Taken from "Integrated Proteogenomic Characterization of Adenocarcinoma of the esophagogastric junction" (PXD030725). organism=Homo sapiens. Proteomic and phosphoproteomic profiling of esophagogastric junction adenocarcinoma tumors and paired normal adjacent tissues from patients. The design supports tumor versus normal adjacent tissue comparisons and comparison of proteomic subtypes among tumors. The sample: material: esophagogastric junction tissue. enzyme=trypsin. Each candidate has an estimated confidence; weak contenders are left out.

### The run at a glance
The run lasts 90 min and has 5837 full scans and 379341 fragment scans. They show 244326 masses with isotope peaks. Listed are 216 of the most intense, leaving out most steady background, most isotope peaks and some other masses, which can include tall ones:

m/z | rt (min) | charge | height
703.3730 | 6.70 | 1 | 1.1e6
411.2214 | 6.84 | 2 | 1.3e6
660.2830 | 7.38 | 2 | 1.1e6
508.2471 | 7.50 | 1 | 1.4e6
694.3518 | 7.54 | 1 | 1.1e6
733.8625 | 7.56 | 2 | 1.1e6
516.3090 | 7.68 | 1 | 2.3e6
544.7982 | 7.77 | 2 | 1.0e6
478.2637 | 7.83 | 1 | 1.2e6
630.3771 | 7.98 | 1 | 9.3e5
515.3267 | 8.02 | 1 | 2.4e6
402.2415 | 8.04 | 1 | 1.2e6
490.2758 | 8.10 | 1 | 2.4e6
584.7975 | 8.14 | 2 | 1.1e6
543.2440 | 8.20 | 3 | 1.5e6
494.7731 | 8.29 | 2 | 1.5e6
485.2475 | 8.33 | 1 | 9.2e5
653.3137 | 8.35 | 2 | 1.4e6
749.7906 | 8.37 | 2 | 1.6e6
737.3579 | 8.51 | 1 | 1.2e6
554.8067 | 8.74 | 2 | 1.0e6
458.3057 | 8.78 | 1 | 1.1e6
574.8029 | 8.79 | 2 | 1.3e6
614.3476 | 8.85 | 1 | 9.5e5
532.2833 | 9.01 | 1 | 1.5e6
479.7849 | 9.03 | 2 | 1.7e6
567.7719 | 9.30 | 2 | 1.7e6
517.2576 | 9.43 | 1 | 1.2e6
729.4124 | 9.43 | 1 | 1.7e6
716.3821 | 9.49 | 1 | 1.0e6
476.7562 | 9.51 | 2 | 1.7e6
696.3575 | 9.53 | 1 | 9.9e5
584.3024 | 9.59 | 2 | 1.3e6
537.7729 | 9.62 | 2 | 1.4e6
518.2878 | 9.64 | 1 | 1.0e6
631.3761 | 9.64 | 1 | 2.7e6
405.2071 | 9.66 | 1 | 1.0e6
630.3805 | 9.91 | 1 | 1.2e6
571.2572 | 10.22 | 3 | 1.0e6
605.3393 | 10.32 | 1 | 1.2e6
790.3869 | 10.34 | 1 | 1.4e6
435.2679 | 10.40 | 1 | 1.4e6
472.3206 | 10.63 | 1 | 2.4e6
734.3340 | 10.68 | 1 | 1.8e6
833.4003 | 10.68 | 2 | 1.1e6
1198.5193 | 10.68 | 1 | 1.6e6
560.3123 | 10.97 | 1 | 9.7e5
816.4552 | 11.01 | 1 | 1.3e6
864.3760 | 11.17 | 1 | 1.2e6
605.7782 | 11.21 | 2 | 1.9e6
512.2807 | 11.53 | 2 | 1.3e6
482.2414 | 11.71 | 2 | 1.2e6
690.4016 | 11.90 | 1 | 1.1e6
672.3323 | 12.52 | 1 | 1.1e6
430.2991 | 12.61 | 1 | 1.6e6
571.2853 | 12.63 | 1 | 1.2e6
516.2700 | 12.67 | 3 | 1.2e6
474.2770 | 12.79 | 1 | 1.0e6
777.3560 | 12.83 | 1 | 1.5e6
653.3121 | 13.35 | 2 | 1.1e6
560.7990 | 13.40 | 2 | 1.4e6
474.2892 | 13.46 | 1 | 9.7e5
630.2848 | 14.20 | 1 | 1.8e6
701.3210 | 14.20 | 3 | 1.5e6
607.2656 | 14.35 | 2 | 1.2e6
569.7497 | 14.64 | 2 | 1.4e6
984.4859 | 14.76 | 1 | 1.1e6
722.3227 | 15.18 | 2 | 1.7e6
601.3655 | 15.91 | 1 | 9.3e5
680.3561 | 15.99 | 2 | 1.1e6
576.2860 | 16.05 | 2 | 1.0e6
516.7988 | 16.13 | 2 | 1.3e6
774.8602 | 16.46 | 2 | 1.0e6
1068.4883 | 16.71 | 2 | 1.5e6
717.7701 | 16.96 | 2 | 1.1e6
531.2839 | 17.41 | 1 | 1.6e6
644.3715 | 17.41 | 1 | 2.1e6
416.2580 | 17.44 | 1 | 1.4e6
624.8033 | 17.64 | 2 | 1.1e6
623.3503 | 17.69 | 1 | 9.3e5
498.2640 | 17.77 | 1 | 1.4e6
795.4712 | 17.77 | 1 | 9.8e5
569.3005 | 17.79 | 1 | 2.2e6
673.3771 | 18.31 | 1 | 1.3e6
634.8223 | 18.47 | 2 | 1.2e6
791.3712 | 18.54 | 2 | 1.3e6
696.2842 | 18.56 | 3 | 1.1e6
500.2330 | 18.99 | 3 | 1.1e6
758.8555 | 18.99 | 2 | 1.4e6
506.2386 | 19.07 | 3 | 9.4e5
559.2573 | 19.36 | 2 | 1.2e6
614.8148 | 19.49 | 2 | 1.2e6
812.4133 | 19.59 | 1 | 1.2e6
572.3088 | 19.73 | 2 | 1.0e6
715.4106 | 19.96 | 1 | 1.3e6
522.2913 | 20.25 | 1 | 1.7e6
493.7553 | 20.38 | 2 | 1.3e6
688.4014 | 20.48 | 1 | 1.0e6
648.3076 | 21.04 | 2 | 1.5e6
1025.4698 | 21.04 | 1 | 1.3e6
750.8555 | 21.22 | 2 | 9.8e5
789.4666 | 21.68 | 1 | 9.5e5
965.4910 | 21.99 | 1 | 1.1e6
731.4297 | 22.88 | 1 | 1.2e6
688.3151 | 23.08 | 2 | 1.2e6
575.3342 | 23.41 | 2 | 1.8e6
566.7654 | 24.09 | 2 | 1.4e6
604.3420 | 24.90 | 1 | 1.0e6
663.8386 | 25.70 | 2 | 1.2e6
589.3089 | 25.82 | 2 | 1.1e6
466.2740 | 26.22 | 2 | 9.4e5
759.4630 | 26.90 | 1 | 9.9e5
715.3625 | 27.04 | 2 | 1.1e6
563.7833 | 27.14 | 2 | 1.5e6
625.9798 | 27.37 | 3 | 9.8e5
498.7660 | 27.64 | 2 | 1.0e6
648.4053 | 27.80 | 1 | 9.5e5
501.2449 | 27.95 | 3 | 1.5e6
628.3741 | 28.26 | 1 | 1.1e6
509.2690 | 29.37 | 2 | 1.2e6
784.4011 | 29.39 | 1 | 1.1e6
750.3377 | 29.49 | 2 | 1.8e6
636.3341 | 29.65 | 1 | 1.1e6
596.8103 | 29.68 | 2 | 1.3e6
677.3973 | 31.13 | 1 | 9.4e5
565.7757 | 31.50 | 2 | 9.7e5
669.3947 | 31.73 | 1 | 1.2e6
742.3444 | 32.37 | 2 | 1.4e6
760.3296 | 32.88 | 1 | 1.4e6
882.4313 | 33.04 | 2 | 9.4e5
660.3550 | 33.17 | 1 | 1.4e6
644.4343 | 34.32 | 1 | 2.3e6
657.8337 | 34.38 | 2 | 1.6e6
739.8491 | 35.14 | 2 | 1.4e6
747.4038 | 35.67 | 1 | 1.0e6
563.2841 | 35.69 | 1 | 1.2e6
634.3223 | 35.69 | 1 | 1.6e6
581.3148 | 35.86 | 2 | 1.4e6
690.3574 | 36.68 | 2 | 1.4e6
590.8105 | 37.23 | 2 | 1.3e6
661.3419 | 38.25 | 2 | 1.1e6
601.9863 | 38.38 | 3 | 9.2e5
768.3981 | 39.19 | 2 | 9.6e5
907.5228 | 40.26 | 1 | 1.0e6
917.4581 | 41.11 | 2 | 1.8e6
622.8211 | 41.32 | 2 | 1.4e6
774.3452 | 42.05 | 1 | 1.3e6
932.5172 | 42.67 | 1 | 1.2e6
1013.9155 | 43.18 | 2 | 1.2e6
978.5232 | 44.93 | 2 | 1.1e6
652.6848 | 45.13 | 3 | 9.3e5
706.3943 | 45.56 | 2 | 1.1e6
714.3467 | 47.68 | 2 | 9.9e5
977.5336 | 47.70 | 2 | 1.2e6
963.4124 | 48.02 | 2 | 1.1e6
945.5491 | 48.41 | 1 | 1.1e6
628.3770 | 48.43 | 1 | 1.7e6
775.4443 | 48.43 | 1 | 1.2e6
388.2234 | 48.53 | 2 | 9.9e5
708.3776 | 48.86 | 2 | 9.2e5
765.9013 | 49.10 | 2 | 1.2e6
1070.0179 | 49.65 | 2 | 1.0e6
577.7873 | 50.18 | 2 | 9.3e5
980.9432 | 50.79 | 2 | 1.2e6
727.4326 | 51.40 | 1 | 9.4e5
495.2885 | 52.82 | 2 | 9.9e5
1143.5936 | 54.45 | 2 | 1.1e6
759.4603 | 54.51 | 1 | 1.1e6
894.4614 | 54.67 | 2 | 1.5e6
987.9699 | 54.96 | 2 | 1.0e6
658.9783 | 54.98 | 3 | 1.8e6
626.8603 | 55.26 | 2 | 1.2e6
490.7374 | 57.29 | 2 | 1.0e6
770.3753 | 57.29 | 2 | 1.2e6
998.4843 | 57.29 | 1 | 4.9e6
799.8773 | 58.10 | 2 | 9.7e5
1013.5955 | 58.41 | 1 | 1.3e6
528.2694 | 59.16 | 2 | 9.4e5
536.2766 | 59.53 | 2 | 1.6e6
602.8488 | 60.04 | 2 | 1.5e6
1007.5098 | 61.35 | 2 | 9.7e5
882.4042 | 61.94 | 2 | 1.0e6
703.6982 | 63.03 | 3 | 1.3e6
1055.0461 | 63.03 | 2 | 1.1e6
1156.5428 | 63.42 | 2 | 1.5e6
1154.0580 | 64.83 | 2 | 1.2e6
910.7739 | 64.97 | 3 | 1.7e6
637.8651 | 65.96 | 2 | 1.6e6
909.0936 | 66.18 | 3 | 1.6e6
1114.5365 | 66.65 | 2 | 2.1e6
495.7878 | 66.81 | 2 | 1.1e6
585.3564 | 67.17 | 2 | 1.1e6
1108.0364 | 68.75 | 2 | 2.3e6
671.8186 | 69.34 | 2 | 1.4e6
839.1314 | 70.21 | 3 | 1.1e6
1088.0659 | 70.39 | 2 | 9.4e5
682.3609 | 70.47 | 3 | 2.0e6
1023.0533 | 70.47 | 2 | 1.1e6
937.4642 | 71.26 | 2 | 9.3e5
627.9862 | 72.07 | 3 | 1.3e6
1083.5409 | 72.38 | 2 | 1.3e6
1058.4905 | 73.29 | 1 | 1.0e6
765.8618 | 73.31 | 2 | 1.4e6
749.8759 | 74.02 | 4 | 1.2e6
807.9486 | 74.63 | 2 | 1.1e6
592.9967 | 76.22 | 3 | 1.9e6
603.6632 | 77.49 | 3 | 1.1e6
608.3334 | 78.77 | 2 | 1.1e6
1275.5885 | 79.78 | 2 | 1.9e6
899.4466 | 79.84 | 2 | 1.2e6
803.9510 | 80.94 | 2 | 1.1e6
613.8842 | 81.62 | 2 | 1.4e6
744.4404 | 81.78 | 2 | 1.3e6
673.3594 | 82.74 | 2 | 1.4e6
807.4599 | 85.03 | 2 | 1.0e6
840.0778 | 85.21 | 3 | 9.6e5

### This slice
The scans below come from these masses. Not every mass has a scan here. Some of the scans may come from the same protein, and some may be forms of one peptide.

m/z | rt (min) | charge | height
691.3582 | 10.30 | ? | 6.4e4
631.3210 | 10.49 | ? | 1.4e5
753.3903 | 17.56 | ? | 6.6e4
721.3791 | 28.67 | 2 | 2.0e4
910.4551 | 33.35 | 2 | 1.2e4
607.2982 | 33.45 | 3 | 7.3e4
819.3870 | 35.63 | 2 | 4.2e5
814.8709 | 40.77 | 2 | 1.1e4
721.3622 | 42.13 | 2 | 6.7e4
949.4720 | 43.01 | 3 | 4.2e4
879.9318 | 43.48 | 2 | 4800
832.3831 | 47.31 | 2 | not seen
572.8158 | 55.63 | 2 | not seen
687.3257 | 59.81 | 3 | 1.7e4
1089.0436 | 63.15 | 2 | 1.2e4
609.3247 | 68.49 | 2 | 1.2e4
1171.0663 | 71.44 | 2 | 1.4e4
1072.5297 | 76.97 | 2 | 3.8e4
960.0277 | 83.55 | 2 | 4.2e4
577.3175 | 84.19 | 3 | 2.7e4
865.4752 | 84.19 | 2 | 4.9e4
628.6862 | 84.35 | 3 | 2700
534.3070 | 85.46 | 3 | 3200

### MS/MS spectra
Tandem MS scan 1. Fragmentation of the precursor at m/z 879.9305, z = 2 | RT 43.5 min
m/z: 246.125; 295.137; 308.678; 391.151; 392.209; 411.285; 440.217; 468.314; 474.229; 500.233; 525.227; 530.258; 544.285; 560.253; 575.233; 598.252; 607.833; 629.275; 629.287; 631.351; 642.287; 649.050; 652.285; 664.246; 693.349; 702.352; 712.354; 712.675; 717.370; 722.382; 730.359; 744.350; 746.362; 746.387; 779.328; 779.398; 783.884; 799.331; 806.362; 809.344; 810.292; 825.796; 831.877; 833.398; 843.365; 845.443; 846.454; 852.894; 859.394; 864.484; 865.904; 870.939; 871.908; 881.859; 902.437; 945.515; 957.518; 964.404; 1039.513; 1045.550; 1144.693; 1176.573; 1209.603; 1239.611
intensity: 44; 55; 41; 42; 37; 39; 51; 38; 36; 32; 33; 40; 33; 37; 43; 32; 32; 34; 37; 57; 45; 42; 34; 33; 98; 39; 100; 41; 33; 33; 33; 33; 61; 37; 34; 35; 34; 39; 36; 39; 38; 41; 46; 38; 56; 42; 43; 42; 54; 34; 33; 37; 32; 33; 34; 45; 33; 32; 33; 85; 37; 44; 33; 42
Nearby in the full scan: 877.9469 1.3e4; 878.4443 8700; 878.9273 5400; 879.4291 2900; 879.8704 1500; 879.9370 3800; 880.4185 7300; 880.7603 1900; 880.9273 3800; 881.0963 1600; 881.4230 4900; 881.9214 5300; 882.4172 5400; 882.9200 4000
Candidate peptides:
  STFSQYTVVDENAVAK: 70%
Source protein: All-trans-retinol dehydrogenase [NAD(+)] ADH1B (ADH1B, P00325) (or a close relative), if the peptide is right
What each peak is: 631.351 -> y6 | 746.362 -> y7 | 845.443 -> y8 | 1045.550 -> y10 | 712.354 -> y13^2 | 870.939 -> precursor-H2O^2 | 846.454 -> y8 isotope

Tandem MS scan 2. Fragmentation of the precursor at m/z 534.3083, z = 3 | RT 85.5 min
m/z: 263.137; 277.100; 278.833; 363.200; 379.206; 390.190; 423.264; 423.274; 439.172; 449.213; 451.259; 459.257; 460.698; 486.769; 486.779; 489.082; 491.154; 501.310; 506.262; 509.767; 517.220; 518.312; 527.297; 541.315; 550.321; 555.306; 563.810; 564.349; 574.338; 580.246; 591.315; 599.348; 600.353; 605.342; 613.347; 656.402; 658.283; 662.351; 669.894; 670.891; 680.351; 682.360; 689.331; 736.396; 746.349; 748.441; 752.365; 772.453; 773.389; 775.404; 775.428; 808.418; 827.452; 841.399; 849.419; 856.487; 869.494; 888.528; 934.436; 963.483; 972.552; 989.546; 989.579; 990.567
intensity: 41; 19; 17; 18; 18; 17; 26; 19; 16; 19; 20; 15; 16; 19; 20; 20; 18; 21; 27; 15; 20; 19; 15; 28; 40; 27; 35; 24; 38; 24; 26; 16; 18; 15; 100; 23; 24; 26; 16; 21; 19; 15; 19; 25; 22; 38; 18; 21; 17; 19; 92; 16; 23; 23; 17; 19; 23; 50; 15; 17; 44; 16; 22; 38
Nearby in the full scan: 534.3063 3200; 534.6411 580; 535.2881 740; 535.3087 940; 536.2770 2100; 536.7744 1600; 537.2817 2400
Candidate peptides:
  KFSLDALITHVLPF: 99%
Source protein: All-trans-retinol dehydrogenase [NAD(+)] ADH1B (ADH1B, P00325) (or a close relative)
What each peak is: 263.137 -> y2 | 363.200 -> b3 | 591.315 -> b5 | 662.351 -> b6 | 775.428 -> b7 | 888.528 -> b8 | 989.579 -> b9 | 563.810 -> b10^2 | 613.347 -> b11^2 | 669.894 -> b12^2 | 459.257 -> b4-NH3 | 972.552 -> b9-NH3 | 486.769 -> b9-NH3^2 | 555.306 -> b10-NH3^2

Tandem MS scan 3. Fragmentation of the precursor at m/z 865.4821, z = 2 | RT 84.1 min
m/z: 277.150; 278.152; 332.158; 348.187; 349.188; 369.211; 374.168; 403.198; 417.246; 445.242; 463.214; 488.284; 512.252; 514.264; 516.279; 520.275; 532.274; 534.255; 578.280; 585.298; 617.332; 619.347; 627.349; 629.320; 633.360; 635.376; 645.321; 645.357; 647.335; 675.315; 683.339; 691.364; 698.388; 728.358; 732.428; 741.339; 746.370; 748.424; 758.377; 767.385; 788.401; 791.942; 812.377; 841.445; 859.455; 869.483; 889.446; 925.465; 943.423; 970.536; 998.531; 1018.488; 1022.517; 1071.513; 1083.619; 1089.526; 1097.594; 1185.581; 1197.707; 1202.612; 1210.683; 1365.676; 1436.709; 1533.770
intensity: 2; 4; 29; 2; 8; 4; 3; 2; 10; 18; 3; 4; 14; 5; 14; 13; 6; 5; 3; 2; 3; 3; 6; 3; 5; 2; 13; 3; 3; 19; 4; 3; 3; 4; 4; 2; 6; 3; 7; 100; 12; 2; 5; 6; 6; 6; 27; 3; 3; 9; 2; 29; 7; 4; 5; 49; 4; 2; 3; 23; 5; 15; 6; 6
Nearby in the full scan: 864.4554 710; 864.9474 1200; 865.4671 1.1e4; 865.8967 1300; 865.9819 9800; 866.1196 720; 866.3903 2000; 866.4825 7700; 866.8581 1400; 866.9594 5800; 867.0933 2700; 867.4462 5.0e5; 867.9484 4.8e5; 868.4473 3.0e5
Candidate peptides:
  FSLDALITHVLPFEK: 90%
Source protein: All-trans-retinol dehydrogenase [NAD(+)] ADH1B (ADH1B, P00325) (or a close relative)
What each peak is: 520.275 -> y4 | 633.360 -> y5 | 732.428 -> y6 | 869.483 -> y7 | 970.536 -> y8 | 1083.619 -> y9 | 748.424 -> y13^2 | 791.942 -> y14^2 | 348.187 -> b3 | 463.214 -> b4 | 534.255 -> b5 | 647.335 -> b6 | 998.531 -> b9 | 1097.594 -> b10 | 1210.683 -> b11 | 629.320 -> b6-H2O | 645.357 -> b12-H2O^2 | 619.347 -> a6

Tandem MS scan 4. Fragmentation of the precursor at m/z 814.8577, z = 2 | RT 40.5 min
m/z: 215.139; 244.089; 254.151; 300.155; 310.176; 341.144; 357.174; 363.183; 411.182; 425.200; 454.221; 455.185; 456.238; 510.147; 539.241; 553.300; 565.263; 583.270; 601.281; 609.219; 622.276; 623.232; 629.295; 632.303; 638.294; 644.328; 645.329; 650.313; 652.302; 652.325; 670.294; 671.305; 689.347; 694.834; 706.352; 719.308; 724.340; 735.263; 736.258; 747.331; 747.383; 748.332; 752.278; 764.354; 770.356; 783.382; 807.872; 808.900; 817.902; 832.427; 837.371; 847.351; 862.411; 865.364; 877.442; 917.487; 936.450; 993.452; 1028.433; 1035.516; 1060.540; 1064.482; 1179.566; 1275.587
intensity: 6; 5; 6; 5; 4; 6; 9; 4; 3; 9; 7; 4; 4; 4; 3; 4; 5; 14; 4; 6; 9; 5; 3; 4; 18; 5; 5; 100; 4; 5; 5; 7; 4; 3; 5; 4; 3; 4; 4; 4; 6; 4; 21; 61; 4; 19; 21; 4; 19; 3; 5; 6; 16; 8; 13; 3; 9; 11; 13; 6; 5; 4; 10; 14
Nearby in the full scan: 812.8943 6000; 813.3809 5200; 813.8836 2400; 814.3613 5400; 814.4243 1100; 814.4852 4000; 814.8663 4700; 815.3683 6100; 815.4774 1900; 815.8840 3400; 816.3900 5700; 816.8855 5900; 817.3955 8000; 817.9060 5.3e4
Candidate peptides:
  ELGATEC[Trioxidation]INPQDYK: 90%
Source protein: All-trans-retinol dehydrogenase [NAD(+)] ADH1B (ADH1B, P00325) (or a close relative)
What each peak is: 310.176 -> y2 | 425.200 -> y3 | 650.313 -> y5 | 764.354 -> y6 | 877.442 -> y7 | 1028.433 -> y8 | 300.155 -> b3 | 601.281 -> b6 | 752.278 -> b7 | 865.364 -> b8 | 632.303 -> y5-H2O | 747.331 -> y6-NH3 | 583.270 -> b6-H2O | 847.351 -> b8-H2O | 215.139 -> a2 | 341.144 -> internal PQD | 455.185 -> internal NPQD

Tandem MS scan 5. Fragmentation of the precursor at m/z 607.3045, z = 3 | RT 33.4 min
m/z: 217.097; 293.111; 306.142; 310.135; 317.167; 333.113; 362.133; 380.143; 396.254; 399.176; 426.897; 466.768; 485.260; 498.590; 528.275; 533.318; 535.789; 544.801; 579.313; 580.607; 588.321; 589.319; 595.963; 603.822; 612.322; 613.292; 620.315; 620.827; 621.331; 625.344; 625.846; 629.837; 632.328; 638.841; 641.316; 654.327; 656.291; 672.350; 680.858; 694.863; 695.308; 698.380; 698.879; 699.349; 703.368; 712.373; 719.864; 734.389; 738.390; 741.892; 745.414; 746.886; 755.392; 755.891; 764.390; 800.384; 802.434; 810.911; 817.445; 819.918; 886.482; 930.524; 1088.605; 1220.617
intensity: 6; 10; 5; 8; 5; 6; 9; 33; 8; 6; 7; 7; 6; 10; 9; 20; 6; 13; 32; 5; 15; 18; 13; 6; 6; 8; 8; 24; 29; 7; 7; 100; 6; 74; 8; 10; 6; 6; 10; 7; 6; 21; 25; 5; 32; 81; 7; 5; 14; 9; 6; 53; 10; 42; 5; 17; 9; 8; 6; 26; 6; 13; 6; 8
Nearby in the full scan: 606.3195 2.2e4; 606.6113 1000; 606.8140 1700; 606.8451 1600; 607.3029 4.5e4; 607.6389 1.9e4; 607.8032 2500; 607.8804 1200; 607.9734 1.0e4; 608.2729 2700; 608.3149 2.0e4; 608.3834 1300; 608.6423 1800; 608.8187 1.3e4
Candidate peptides:
  GKPIHHFLGTSTFSQY: 99%
Source protein: All-trans-retinol dehydrogenase [NAD(+)] ADH1B (ADH1B, P00325)
What each peak is: 310.135 -> y2 | 396.254 -> b4 | 533.318 -> b5 | 817.445 -> b7 | 930.524 -> b8 | 1088.605 -> b10 | 544.801 -> b10^2 | 588.321 -> b11^2 | 638.841 -> b12^2 | 712.373 -> b13^2 | 755.891 -> b14^2 | 819.918 -> b15^2 | 293.111 -> y2-NH3 | 380.143 -> y3-NH3 | 535.789 -> b10-H2O^2 | 579.313 -> b11-H2O^2 | 629.837 -> b12-H2O^2 | 703.368 -> b13-H2O^2 | 746.886 -> b14-H2O^2 | 810.911 -> b15-H2O^2 | 485.260 -> internal PIHH | 632.328 -> internal PIHHF | 745.414 -> internal PIHHFL

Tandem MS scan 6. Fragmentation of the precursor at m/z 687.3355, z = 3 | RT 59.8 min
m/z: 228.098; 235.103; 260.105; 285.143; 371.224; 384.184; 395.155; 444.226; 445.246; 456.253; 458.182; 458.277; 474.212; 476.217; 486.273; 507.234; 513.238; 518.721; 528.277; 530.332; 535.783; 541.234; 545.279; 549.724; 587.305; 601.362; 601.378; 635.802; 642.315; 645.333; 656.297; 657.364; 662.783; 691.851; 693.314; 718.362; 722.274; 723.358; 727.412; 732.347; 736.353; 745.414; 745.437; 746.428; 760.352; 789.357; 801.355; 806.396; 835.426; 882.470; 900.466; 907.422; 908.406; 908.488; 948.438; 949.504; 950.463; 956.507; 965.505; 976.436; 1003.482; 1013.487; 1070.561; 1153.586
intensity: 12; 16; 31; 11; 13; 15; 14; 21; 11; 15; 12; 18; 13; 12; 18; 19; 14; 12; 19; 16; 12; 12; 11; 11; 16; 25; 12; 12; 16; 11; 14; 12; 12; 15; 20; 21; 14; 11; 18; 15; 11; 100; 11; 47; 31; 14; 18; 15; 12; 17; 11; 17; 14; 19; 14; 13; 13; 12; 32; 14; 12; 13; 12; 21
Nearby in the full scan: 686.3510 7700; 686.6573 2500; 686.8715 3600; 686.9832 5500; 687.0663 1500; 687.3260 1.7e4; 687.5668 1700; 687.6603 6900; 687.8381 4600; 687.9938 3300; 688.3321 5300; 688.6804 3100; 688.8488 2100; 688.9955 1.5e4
Candidate peptides:
  VC[Carbamidomethyl]LIGC[Carbamidomethyl]GFSTGYGSAVNVAK: 90%
Source protein: All-trans-retinol dehydrogenase [NAD(+)] ADH1B (ADH1B, P00325) (or a close relative)
What each peak is: 530.332 -> y5 | 601.362 -> y6 | 745.414 -> y8 | 908.488 -> y9 | 965.505 -> y10 | 1153.586 -> y12 | 260.105 -> b2 | 486.273 -> b4 | 760.352 -> b7 | 907.422 -> b8 | 727.412 -> y8-H2O | 642.315 -> y13-NH3^2 | 976.436 -> b9-H2O | 458.277 -> a4 | 444.226 -> internal C[Carbamidomethyl]LIG

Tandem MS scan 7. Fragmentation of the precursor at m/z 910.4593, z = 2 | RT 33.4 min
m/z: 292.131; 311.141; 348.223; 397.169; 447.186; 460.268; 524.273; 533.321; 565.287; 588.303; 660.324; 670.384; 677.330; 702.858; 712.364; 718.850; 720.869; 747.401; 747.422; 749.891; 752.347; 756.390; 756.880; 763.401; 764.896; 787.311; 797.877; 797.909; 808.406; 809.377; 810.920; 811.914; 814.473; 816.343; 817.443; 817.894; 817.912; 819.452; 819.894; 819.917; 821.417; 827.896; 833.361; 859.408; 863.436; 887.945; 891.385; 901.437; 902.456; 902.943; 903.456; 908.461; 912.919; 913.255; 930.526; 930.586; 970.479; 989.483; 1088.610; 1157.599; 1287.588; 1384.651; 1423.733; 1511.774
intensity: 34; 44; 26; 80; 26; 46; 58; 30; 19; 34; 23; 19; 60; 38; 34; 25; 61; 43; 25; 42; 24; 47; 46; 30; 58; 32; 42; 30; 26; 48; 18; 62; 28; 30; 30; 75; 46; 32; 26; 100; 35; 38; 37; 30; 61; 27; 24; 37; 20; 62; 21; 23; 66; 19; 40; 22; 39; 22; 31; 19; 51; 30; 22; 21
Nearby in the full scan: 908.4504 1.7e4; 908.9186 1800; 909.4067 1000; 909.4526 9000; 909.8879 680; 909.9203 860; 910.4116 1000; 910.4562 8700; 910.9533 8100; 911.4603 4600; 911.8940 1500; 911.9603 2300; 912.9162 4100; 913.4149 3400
The same neutral mass as scan 5, in a different charge state and at about the same time. The peaks in common include scan 5's b5, b7, b8, b10, b13^2 and b15^2.
Candidate peptides:
  GKPIHHFLGTSTFSQY: 99%
Source protein: All-trans-retinol dehydrogenase [NAD(+)] ADH1B (ADH1B, P00325)
What each peak is: 397.169 -> y3 | 833.361 -> y7 | 1287.588 -> y11 | 817.894 -> y14^2 | 533.321 -> b5 | 670.384 -> b6 | 817.443 -> b7 | 930.526 -> b8 | 1088.610 -> b10 | 1423.733 -> b13 | 712.364 -> b13^2 | 819.917 -> b15^2 | 816.343 -> y7-NH3 | 809.377 -> y14-NH3^2 | 1157.599 -> b11-H2O | 810.920 -> b15-H2O^2 | 901.437 -> precursor-H2O^2

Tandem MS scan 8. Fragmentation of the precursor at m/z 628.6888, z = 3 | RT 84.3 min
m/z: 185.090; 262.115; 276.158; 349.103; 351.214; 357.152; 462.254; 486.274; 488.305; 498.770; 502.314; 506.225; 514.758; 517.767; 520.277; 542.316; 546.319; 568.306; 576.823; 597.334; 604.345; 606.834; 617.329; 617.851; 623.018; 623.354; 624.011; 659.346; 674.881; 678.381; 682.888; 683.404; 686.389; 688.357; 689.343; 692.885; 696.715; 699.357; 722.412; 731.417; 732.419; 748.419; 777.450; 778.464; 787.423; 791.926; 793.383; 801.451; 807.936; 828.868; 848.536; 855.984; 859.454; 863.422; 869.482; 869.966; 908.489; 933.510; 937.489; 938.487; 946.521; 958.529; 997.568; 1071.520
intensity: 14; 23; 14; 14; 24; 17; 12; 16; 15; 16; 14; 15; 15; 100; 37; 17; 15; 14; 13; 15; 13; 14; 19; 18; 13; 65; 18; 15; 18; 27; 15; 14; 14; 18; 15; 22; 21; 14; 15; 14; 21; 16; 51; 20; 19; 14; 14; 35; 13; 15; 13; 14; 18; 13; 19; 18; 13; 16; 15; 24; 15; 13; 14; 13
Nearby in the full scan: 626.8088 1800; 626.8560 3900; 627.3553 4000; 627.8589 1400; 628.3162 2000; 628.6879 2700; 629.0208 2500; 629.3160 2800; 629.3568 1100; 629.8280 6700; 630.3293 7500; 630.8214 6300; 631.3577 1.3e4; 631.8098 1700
Candidate peptides:
  [Delta:H(2)C(2)]-KFSLDALITHVLPFEK: 45%
Source protein: All-trans-retinol dehydrogenase [NAD(+)] ADH1B (ADH1B, P00325) (or a close relative), if the peptide is right
What each peak is: 276.158 -> y2 | 520.277 -> y4 | 732.419 -> y6 | 869.482 -> y7 | 542.316 -> y9^2 | 748.419 -> y13^2 | 617.329 -> b5 | 688.357 -> b6 | 801.451 -> b7 | 576.823 -> b10^2 | 682.888 -> b12^2 | 731.417 -> b13^2 | 997.568 -> b9-H2O | 568.306 -> b10-NH3^2 | 617.851 -> b11-NH3^2 | 722.412 -> b13-H2O^2 | 623.018 -> precursor-NH3^3

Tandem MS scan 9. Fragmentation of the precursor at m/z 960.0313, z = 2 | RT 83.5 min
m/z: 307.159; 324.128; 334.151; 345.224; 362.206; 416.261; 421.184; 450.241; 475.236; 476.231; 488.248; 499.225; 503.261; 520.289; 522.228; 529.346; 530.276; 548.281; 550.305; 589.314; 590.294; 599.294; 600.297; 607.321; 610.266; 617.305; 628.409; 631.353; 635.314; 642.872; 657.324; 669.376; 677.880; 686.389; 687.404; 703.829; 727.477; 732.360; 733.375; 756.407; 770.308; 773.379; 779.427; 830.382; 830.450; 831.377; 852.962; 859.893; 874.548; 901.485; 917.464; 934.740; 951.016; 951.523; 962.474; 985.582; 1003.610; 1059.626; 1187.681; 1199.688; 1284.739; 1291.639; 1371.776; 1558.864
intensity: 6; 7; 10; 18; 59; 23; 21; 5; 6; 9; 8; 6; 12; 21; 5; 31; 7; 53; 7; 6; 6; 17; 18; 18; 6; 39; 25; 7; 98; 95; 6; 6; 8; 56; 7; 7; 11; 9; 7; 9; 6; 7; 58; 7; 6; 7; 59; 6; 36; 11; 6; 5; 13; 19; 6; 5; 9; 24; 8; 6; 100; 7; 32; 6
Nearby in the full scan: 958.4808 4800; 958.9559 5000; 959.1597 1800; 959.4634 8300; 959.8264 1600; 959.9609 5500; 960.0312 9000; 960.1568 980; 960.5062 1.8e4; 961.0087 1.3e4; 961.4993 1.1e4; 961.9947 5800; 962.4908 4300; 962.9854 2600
Candidate peptides:
  TIFWSPQGQFVVLAGLR: 99%
Source protein: Eukaryotic translation initiation factor 3 subunit B (EIF3B, P55884)
What each peak is: 345.224 -> y3 | 416.261 -> y4 | 529.346 -> y5 | 628.409 -> y6 | 727.477 -> y7 | 874.548 -> y8 | 1059.626 -> y10 | 1187.681 -> y11 | 1284.739 -> y12 | 642.872 -> y12^2 | 1371.776 -> y13 | 686.389 -> y13^2 | 779.427 -> y14^2 | 852.962 -> y15^2 | 362.206 -> b3 | 548.281 -> b4 | 635.314 -> b5 | 732.360 -> b6 | 917.464 -> b8 | 1291.639 -> b11 | 985.582 -> y9-NH3 | 677.880 -> y13-NH3^2 | 530.276 -> b4-H2O | 617.305 -> b5-H2O | 520.289 -> a4 | 607.321 -> a5 | 951.016 -> precursor-H2O^2 | 951.523 -> precursor-NH3^2 | 334.151 -> internal FW | 421.184 -> internal FWS | 499.225 -> internal WSPQ

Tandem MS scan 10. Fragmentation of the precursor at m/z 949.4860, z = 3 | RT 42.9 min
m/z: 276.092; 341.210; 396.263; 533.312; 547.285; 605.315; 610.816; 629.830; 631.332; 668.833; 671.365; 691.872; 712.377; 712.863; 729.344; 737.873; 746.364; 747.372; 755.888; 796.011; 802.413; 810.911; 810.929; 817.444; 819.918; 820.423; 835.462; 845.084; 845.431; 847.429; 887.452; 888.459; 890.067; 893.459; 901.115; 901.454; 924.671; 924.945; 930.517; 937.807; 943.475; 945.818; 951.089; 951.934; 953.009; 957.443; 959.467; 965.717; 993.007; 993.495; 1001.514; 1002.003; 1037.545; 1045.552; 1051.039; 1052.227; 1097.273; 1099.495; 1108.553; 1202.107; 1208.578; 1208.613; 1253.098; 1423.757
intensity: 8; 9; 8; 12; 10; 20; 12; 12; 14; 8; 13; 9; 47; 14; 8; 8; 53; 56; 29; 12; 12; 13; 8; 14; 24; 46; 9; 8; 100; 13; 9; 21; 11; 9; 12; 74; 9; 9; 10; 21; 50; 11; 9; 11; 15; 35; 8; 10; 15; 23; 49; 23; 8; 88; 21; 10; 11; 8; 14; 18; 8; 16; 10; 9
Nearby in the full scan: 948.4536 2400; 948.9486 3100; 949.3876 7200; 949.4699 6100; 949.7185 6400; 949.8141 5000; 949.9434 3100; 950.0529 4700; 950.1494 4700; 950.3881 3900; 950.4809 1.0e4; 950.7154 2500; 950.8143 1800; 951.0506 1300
Against scan 7, this peptide measures about 1026.53 Da heavier. The peaks in common include scan 7's b5, b7, b8, b13, b13^2 and b15^2.
Candidate peptides:
  GKPIHHFLGTSTFSQYTVVDENAVAK: 90%
Source protein: All-trans-retinol dehydrogenase [NAD(+)] ADH1B (ADH1B, P00325)
What each peak is: 631.332 -> y6 | 746.364 -> y7 | 845.431 -> y8 | 1045.552 -> y10 | 1208.613 -> y11 | 668.833 -> y12^2 | 396.263 -> b4 | 533.312 -> b5 | 817.444 -> b7 | 930.517 -> b8 | 1423.757 -> b13 | 712.377 -> b13^2 | 755.888 -> b14^2 | 819.918 -> b15^2 | 901.454 -> b16^2 | 1001.514 -> b18^2 | 1051.039 -> b19^2 | 1108.553 -> b20^2 | 729.344 -> y7-NH3 | 629.830 -> b12-H2O^2 | 747.372 -> b14-NH3^2 | 810.911 -> b15-H2O^2 | 993.007 -> b18-NH3^2 | 943.475 -> precursor-H2O^3 | 820.423 -> b15^2 isotope

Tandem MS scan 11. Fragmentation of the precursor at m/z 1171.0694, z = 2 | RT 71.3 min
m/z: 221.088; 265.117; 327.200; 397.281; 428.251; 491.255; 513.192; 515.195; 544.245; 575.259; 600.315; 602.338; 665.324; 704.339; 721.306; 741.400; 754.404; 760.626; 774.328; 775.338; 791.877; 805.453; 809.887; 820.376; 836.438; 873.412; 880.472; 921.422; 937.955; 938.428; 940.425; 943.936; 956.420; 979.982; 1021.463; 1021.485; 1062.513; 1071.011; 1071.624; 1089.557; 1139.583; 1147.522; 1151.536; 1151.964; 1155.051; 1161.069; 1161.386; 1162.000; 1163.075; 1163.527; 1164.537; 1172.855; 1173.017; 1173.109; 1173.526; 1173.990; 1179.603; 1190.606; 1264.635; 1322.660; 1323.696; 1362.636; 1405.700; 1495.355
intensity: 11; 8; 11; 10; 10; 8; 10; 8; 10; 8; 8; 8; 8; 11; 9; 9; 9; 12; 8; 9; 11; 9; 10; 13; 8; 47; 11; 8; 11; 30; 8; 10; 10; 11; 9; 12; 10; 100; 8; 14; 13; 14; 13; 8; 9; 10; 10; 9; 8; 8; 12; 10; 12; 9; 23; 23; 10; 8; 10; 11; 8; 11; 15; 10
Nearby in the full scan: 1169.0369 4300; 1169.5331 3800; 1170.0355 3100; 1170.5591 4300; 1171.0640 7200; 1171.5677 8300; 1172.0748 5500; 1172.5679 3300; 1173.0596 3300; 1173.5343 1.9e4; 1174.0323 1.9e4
Candidate peptides:
  VTPGSTC[Carbamidomethyl]AVFGLGGVGLSAVM[Oxidation]GC[Carbamidomethyl]K: 60%
Source protein: All-trans-retinol dehydrogenase [NAD(+)] ADH1B (ADH1B, P00325) (or a close relative), if the peptide is right
What each peak is: 938.428 -> y9 | 1151.536 -> y12 | 1264.635 -> y13 | 1071.011 -> y22^2 | 873.412 -> b9 | 1190.606 -> b12 | 704.339 -> y7-CH4SO | 921.422 -> y9-NH3 | 1062.513 -> y22-NH3^2 | 327.200 -> internal LGGV

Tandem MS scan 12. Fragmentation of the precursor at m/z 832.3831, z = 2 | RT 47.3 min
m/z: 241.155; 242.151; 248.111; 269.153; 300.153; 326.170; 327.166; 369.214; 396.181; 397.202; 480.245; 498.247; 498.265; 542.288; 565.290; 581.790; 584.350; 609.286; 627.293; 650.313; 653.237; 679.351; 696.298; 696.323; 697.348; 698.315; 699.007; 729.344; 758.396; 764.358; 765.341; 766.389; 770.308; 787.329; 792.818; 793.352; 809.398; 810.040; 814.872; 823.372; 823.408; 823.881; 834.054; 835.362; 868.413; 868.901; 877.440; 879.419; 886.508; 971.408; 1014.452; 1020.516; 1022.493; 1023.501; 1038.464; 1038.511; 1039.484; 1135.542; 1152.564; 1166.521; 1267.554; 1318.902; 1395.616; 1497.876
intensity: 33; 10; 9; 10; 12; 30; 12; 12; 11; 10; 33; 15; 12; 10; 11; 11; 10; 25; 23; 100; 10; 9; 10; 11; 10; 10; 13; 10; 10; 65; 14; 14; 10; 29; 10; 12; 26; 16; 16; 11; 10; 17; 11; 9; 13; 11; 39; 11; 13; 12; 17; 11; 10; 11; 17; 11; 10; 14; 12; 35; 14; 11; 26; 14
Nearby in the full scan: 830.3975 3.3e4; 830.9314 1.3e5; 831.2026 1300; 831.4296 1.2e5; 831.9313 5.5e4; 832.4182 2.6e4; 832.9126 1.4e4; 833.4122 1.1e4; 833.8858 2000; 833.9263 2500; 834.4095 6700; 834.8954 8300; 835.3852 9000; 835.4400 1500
Against scan 4, the neutral mass is about 35.05 Da heavier. The peaks in common include scan 4's y5, y6 and y7. Moved by the same mass: scan 4's b7 to 787.329.
Candidate peptides:
  [Delta:H(2)C(2)]-ELGATEC[Carbamidomethyl]INPQDYK: 90%
Source protein: All-trans-retinol dehydrogenase [NAD(+)] ADH1B (ADH1B, P00325) (or a close relative)
What each peak is: 650.313 -> y5 | 764.358 -> y6 | 877.440 -> y7 | 1166.521 -> y9 | 1267.554 -> y10 | 1395.616 -> y12 | 698.315 -> y12^2 | 269.153 -> b2 | 326.170 -> b3 | 397.202 -> b4 | 498.247 -> b5 | 627.293 -> b6 | 787.329 -> b7 | 1014.452 -> b9 | 480.245 -> b5-H2O | 609.286 -> b6-H2O | 241.155 -> a2 | 369.214 -> a4 | 823.372 -> precursor-H2O^2 | 823.881 -> precursor-NH3^2 | 242.151 -> internal LGA

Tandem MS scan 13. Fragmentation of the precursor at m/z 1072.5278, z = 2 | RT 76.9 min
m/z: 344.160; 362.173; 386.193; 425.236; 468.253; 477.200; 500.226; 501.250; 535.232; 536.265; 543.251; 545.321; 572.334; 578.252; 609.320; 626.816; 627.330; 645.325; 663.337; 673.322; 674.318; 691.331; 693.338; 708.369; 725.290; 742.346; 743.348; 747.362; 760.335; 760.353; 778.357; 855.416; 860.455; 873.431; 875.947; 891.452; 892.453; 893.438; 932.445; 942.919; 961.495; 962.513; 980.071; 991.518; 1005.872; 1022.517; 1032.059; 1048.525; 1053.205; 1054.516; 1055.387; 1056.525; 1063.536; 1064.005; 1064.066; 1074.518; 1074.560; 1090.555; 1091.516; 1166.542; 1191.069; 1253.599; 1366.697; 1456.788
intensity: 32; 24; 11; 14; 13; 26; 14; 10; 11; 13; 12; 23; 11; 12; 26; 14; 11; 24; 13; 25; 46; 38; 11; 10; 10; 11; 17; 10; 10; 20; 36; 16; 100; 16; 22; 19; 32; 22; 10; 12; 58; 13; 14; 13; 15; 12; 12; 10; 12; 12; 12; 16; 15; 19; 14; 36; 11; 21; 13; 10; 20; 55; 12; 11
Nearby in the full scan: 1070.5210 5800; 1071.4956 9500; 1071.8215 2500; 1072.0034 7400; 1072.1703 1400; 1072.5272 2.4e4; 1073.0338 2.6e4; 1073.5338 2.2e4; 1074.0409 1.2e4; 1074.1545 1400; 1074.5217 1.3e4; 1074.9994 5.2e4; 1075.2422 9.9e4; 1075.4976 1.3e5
Candidate peptides:
  M[Oxidation]TLDTLSIYETPSMGLLDK: 99%
Source protein: Eukaryotic translation initiation factor 3 subunit B (EIF3B, P55884)
What each peak is: 545.321 -> y5 | 860.455 -> y8 | 961.495 -> y9 | 1090.555 -> y10 | 1253.599 -> y11 | 1366.697 -> y12 | 362.173 -> b3 | 477.200 -> b4 | 578.252 -> b5 | 691.331 -> b6 | 778.357 -> b7 | 891.452 -> b8 | 1054.516 -> b9 | 344.160 -> b3-H2O | 627.330 -> b6-CH4SO | 673.322 -> b6-H2O | 760.353 -> b7-H2O | 873.431 -> b8-H2O | 663.337 -> a6 | 1063.536 -> precursor-H2O^2 | 1064.005 -> precursor-NH3^2

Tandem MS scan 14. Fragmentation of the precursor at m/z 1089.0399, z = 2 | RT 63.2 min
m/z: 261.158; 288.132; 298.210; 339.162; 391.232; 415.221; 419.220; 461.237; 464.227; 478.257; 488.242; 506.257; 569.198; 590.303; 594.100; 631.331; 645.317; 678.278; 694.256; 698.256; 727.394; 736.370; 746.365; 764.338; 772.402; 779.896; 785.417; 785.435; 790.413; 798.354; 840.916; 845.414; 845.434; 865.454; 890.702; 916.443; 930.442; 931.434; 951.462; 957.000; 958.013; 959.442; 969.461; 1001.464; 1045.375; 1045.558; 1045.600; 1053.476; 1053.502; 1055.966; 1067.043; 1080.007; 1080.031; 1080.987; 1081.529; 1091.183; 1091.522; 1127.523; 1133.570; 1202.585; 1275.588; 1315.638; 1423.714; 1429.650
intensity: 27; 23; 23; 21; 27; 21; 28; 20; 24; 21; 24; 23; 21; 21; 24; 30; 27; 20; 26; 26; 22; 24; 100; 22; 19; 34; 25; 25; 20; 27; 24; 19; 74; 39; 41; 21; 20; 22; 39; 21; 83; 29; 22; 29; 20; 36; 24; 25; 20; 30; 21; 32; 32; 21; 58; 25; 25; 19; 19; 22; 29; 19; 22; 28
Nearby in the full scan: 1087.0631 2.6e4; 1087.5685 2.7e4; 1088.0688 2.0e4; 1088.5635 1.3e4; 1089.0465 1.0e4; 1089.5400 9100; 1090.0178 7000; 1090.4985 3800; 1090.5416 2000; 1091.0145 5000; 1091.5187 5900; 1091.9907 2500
Relative to scan 10, this peptide measures about 669.37 Da lighter. Shared peaks include that scan's y6, y7, y8 and y10.
Candidate peptides:
  FLGTSTFSQYTVVDENAVAK: 90%
Source protein: All-trans-retinol dehydrogenase [NAD(+)] ADH1B (ADH1B, P00325)
What each peak is: 631.331 -> y6 | 746.365 -> y7 | 845.434 -> y8 | 1045.558 -> y10 | 1423.714 -> y13 | 930.442 -> y17^2 | 261.158 -> b2 | 419.220 -> b4 | 506.257 -> b5 | 969.461 -> b9 | 488.242 -> b5-H2O | 736.370 -> b7-H2O | 951.462 -> b9-H2O | 391.232 -> a4 | 1080.031 -> precursor-H2O^2

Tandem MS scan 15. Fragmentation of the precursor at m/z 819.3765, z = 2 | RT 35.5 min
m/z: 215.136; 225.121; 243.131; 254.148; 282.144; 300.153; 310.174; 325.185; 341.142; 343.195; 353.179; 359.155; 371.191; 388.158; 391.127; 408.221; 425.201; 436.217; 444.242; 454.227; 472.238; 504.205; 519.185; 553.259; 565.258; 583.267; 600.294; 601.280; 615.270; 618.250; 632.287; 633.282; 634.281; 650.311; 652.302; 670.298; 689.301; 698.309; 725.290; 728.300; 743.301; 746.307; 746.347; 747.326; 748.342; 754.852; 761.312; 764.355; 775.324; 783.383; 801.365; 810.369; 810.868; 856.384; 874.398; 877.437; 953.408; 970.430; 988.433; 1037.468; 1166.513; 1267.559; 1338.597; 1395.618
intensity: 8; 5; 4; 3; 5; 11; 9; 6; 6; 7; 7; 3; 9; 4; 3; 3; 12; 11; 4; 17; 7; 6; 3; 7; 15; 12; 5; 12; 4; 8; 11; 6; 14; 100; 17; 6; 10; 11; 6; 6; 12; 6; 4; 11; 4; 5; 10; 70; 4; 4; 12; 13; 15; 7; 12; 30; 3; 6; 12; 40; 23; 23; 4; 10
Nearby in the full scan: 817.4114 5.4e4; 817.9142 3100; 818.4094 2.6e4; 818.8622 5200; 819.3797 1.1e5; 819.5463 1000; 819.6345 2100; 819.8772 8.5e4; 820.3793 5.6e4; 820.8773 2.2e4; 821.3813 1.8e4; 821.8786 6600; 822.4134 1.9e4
Against scan 4, this peptide measures about 9.04 Da heavier. Shared peaks include scan 4's b3, b6, y2, y3, y5, y6 and y7. Moved by the same mass: scan 4's b7 to 761.312, b8 to 874.398, y8 to 1037.468.
Candidate peptides:
  ELGATEC[Carbamidomethyl]INPQDYK: 99%
Source protein: All-trans-retinol dehydrogenase [NAD(+)] ADH1B (ADH1B, P00325) (or a close relative)
What each peak is: 310.174 -> y2 | 425.201 -> y3 | 553.259 -> y4 | 650.311 -> y5 | 764.355 -> y6 | 877.437 -> y7 | 1037.468 -> y8 | 1166.513 -> y9 | 1267.559 -> y10 | 634.281 -> y10^2 | 1338.597 -> y11 | 1395.618 -> y12 | 698.309 -> y12^2 | 754.852 -> y13^2 | 243.131 -> b2 | 300.153 -> b3 | 371.191 -> b4 | 472.238 -> b5 | 601.280 -> b6 | 761.312 -> b7 | 874.398 -> b8 | 988.433 -> b9 | 633.282 -> y5-NH3 | 746.347 -> y6-H2O | 747.326 -> y6-NH3 | 689.301 -> y12-H2O^2 | 225.121 -> b2-H2O | 282.144 -> b3-H2O | 353.179 -> b4-H2O | 454.227 -> b5-H2O | 583.267 -> b6-H2O | 743.301 -> b7-H2O | 856.384 -> b8-H2O | 970.430 -> b9-H2O | 215.136 -> a2 | 343.195 -> a4 | 444.242 -> a5 | 810.369 -> precursor-H2O^2 | 810.868 -> precursor-NH3^2 | 325.185 -> internal INP | 341.142 -> internal PQD | 359.155 -> internal GATE | 391.127 -> internal TEC[Carbamidomethyl] | 504.205 -> internal PQDY

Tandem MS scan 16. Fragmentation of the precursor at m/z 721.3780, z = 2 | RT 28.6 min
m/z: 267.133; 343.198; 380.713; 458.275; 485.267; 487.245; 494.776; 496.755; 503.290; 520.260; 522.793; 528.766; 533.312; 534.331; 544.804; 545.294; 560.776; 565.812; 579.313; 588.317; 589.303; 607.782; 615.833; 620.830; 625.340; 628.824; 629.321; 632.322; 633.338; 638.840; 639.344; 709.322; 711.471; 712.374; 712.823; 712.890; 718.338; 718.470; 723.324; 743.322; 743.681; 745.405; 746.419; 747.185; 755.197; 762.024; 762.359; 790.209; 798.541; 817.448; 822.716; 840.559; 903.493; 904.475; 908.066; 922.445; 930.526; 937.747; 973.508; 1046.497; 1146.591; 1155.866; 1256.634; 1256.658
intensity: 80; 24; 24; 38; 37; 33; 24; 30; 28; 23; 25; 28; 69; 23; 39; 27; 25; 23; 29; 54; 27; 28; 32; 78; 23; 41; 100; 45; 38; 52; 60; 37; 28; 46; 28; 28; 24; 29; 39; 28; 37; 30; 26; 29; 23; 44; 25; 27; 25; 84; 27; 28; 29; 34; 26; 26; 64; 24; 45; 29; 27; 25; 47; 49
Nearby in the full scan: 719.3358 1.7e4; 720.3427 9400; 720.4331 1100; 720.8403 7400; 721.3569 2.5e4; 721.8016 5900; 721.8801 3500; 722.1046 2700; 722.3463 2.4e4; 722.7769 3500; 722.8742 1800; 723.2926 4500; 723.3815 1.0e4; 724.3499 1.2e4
Relative to scan 5, this peptide measures about 378.15 Da lighter. The peaks in common include scan 5's b5, b7, b8, b10^2, b11^2 and b12^2.
Candidate peptides:
  GKPIHHFLGTSTF: 99%
Source protein: All-trans-retinol dehydrogenase [NAD(+)] ADH1B (ADH1B, P00325)
What each peak is: 267.133 -> y2 | 1046.497 -> y9 | 1256.634 -> y11 | 628.824 -> y11^2 | 533.312 -> b5 | 817.448 -> b7 | 930.526 -> b8 | 544.804 -> b10^2 | 588.317 -> b11^2 | 638.840 -> b12^2 | 485.267 -> b9-H2O^2 | 579.313 -> b11-H2O^2 | 712.374 -> precursor-H2O^2 | 745.405 -> internal PIHHFL | 639.344 -> b12^2 isotope

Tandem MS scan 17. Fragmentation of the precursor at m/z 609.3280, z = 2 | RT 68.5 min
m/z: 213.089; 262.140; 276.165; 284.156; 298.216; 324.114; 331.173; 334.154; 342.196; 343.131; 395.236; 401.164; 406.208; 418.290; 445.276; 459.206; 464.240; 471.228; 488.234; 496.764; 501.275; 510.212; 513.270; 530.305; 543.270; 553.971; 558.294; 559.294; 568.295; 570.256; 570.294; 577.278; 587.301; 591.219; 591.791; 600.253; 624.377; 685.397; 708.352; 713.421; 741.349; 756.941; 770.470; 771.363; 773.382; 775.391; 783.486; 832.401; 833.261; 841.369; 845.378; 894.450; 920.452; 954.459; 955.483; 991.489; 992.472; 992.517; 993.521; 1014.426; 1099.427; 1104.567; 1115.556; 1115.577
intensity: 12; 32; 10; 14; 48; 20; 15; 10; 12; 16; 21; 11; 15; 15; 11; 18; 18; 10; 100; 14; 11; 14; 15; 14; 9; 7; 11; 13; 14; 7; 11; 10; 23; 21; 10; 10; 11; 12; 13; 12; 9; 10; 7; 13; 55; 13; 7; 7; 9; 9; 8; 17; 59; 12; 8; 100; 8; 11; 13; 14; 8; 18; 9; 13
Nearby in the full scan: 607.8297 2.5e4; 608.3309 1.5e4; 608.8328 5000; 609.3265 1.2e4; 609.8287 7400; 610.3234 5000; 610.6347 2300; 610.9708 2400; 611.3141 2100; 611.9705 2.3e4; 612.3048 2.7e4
Candidate peptides:
  IIAFWVPEDK: 99%
Source protein: Eukaryotic translation initiation factor 3 subunit B (EIF3B, P55884)
What each peak is: 262.140 -> y2 | 488.234 -> y4 | 587.301 -> y5 | 773.382 -> y6 | 920.452 -> y7 | 991.489 -> y8 | 1104.567 -> y9 | 298.216 -> b3 | 445.276 -> b4 | 334.154 -> internal FW

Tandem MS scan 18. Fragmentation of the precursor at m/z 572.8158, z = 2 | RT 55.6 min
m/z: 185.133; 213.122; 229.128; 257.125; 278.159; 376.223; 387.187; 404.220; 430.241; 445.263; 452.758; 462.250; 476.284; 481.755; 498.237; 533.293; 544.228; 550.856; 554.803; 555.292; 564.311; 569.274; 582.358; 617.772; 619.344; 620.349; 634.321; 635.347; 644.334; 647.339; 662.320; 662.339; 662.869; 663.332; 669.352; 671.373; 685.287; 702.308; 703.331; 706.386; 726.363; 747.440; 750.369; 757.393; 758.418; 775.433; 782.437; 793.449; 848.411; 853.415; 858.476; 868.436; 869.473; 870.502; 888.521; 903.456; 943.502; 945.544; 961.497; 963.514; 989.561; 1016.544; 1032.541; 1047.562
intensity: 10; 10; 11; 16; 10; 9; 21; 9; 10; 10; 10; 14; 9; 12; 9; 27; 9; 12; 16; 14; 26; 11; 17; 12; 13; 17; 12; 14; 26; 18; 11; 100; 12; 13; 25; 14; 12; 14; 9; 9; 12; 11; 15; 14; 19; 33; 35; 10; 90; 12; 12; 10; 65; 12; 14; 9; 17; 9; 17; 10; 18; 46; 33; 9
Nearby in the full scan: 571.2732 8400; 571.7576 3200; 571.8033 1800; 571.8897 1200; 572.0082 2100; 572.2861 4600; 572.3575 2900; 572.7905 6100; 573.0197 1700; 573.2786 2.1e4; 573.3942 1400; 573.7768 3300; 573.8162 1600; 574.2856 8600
Relative to scan 2, this peptide measures about 456.29 Da lighter. The peaks in common include scan 2's b6, b7, b8 and b9.
Candidate peptides:
  KFSLDALITH: 99%
Source protein: All-trans-retinol dehydrogenase [NAD(+)] ADH1B (ADH1B, P00325) (or a close relative)
What each peak is: 257.125 -> y2 | 669.352 -> y6 | 782.437 -> y7 | 869.473 -> y8 | 1016.544 -> y9 | 476.284 -> b4 | 662.339 -> b6 | 775.433 -> b7 | 888.521 -> b8 | 989.561 -> b9 | 644.334 -> b6-H2O | 758.418 -> b7-NH3 | 870.502 -> b8-H2O | 747.440 -> a7 | 564.311 -> precursor-NH3^2 | 387.187 -> internal SLDA

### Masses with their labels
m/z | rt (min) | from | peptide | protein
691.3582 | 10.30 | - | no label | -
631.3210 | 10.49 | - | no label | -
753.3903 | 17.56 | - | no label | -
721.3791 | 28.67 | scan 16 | GKPIHHFLGTSTF | ADH1B
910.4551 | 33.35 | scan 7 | GKPIHHFLGTSTFSQY | ADH1B
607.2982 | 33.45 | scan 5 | GKPIHHFLGTSTFSQY | ADH1B
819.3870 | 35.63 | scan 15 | ELGATEC[Carbamidomethyl]INPQDYK | ADH1B (or a close relative)
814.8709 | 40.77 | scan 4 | ELGATEC[Trioxidation]INPQDYK | ADH1B (or a close relative)
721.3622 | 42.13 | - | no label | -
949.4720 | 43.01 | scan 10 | GKPIHHFLGTSTFSQYTVVDENAVAK | ADH1B
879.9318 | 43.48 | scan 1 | STFSQYTVVDENAVAK (uncertain) | ADH1B (or a close relative), if the peptide is right
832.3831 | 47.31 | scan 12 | [Delta:H(2)C(2)]-ELGATEC[Carbamidomethyl]INPQDYK | ADH1B (or a close relative)
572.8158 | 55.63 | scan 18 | KFSLDALITH | ADH1B (or a close relative)
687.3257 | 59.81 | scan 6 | VC[Carbamidomethyl]LIGC[Carbamidomethyl]GFSTGYGSAVNVAK | ADH1B (or a close relative)
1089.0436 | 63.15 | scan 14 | FLGTSTFSQYTVVDENAVAK | ADH1B
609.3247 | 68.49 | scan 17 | IIAFWVPEDK | EIF3B
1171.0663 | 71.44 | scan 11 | VTPGSTC[Carbamidomethyl]AVFGLGGVGLSAVM[Oxidation]GC[Carbamidomethyl]K (uncertain) | ADH1B (or a close relative), if the peptide is right
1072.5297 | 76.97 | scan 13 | M[Oxidation]TLDTLSIYETPSMGLLDK | EIF3B
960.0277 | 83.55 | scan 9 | TIFWSPQGQFVVLAGLR | EIF3B
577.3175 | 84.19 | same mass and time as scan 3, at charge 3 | FSLDALITHVLPFEK | ADH1B (or a close relative)
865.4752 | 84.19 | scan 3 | FSLDALITHVLPFEK | ADH1B (or a close relative)
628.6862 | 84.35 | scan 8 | [Delta:H(2)C(2)]-KFSLDALITHVLPFEK (only a guess) | ADH1B (or a close relative), if the peptide is right
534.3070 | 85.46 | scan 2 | KFSLDALITHVLPF | ADH1B (or a close relative)

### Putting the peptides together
- Scans 2, 3, 4, 5, 6, 7, 10, 12, 14, 15, 16 and 18: 9 peptides of All-trans-retinol dehydrogenase [NAD(+)] ADH1B (ADH1B, P00325). These scans cover residues 135-160, 170-189, 235-248 and 340-355 of its 375 residues. 5 of the peptides could also come from a close relative. Scans 1, 8 and 11 may belong here too.
- Scans 9, 13 and 17: 3 peptides of Eukaryotic translation initiation factor 3 subunit B (EIF3B, P55884). These scans cover residues 441-459, 478-487 and 613-629 of its 814 residues.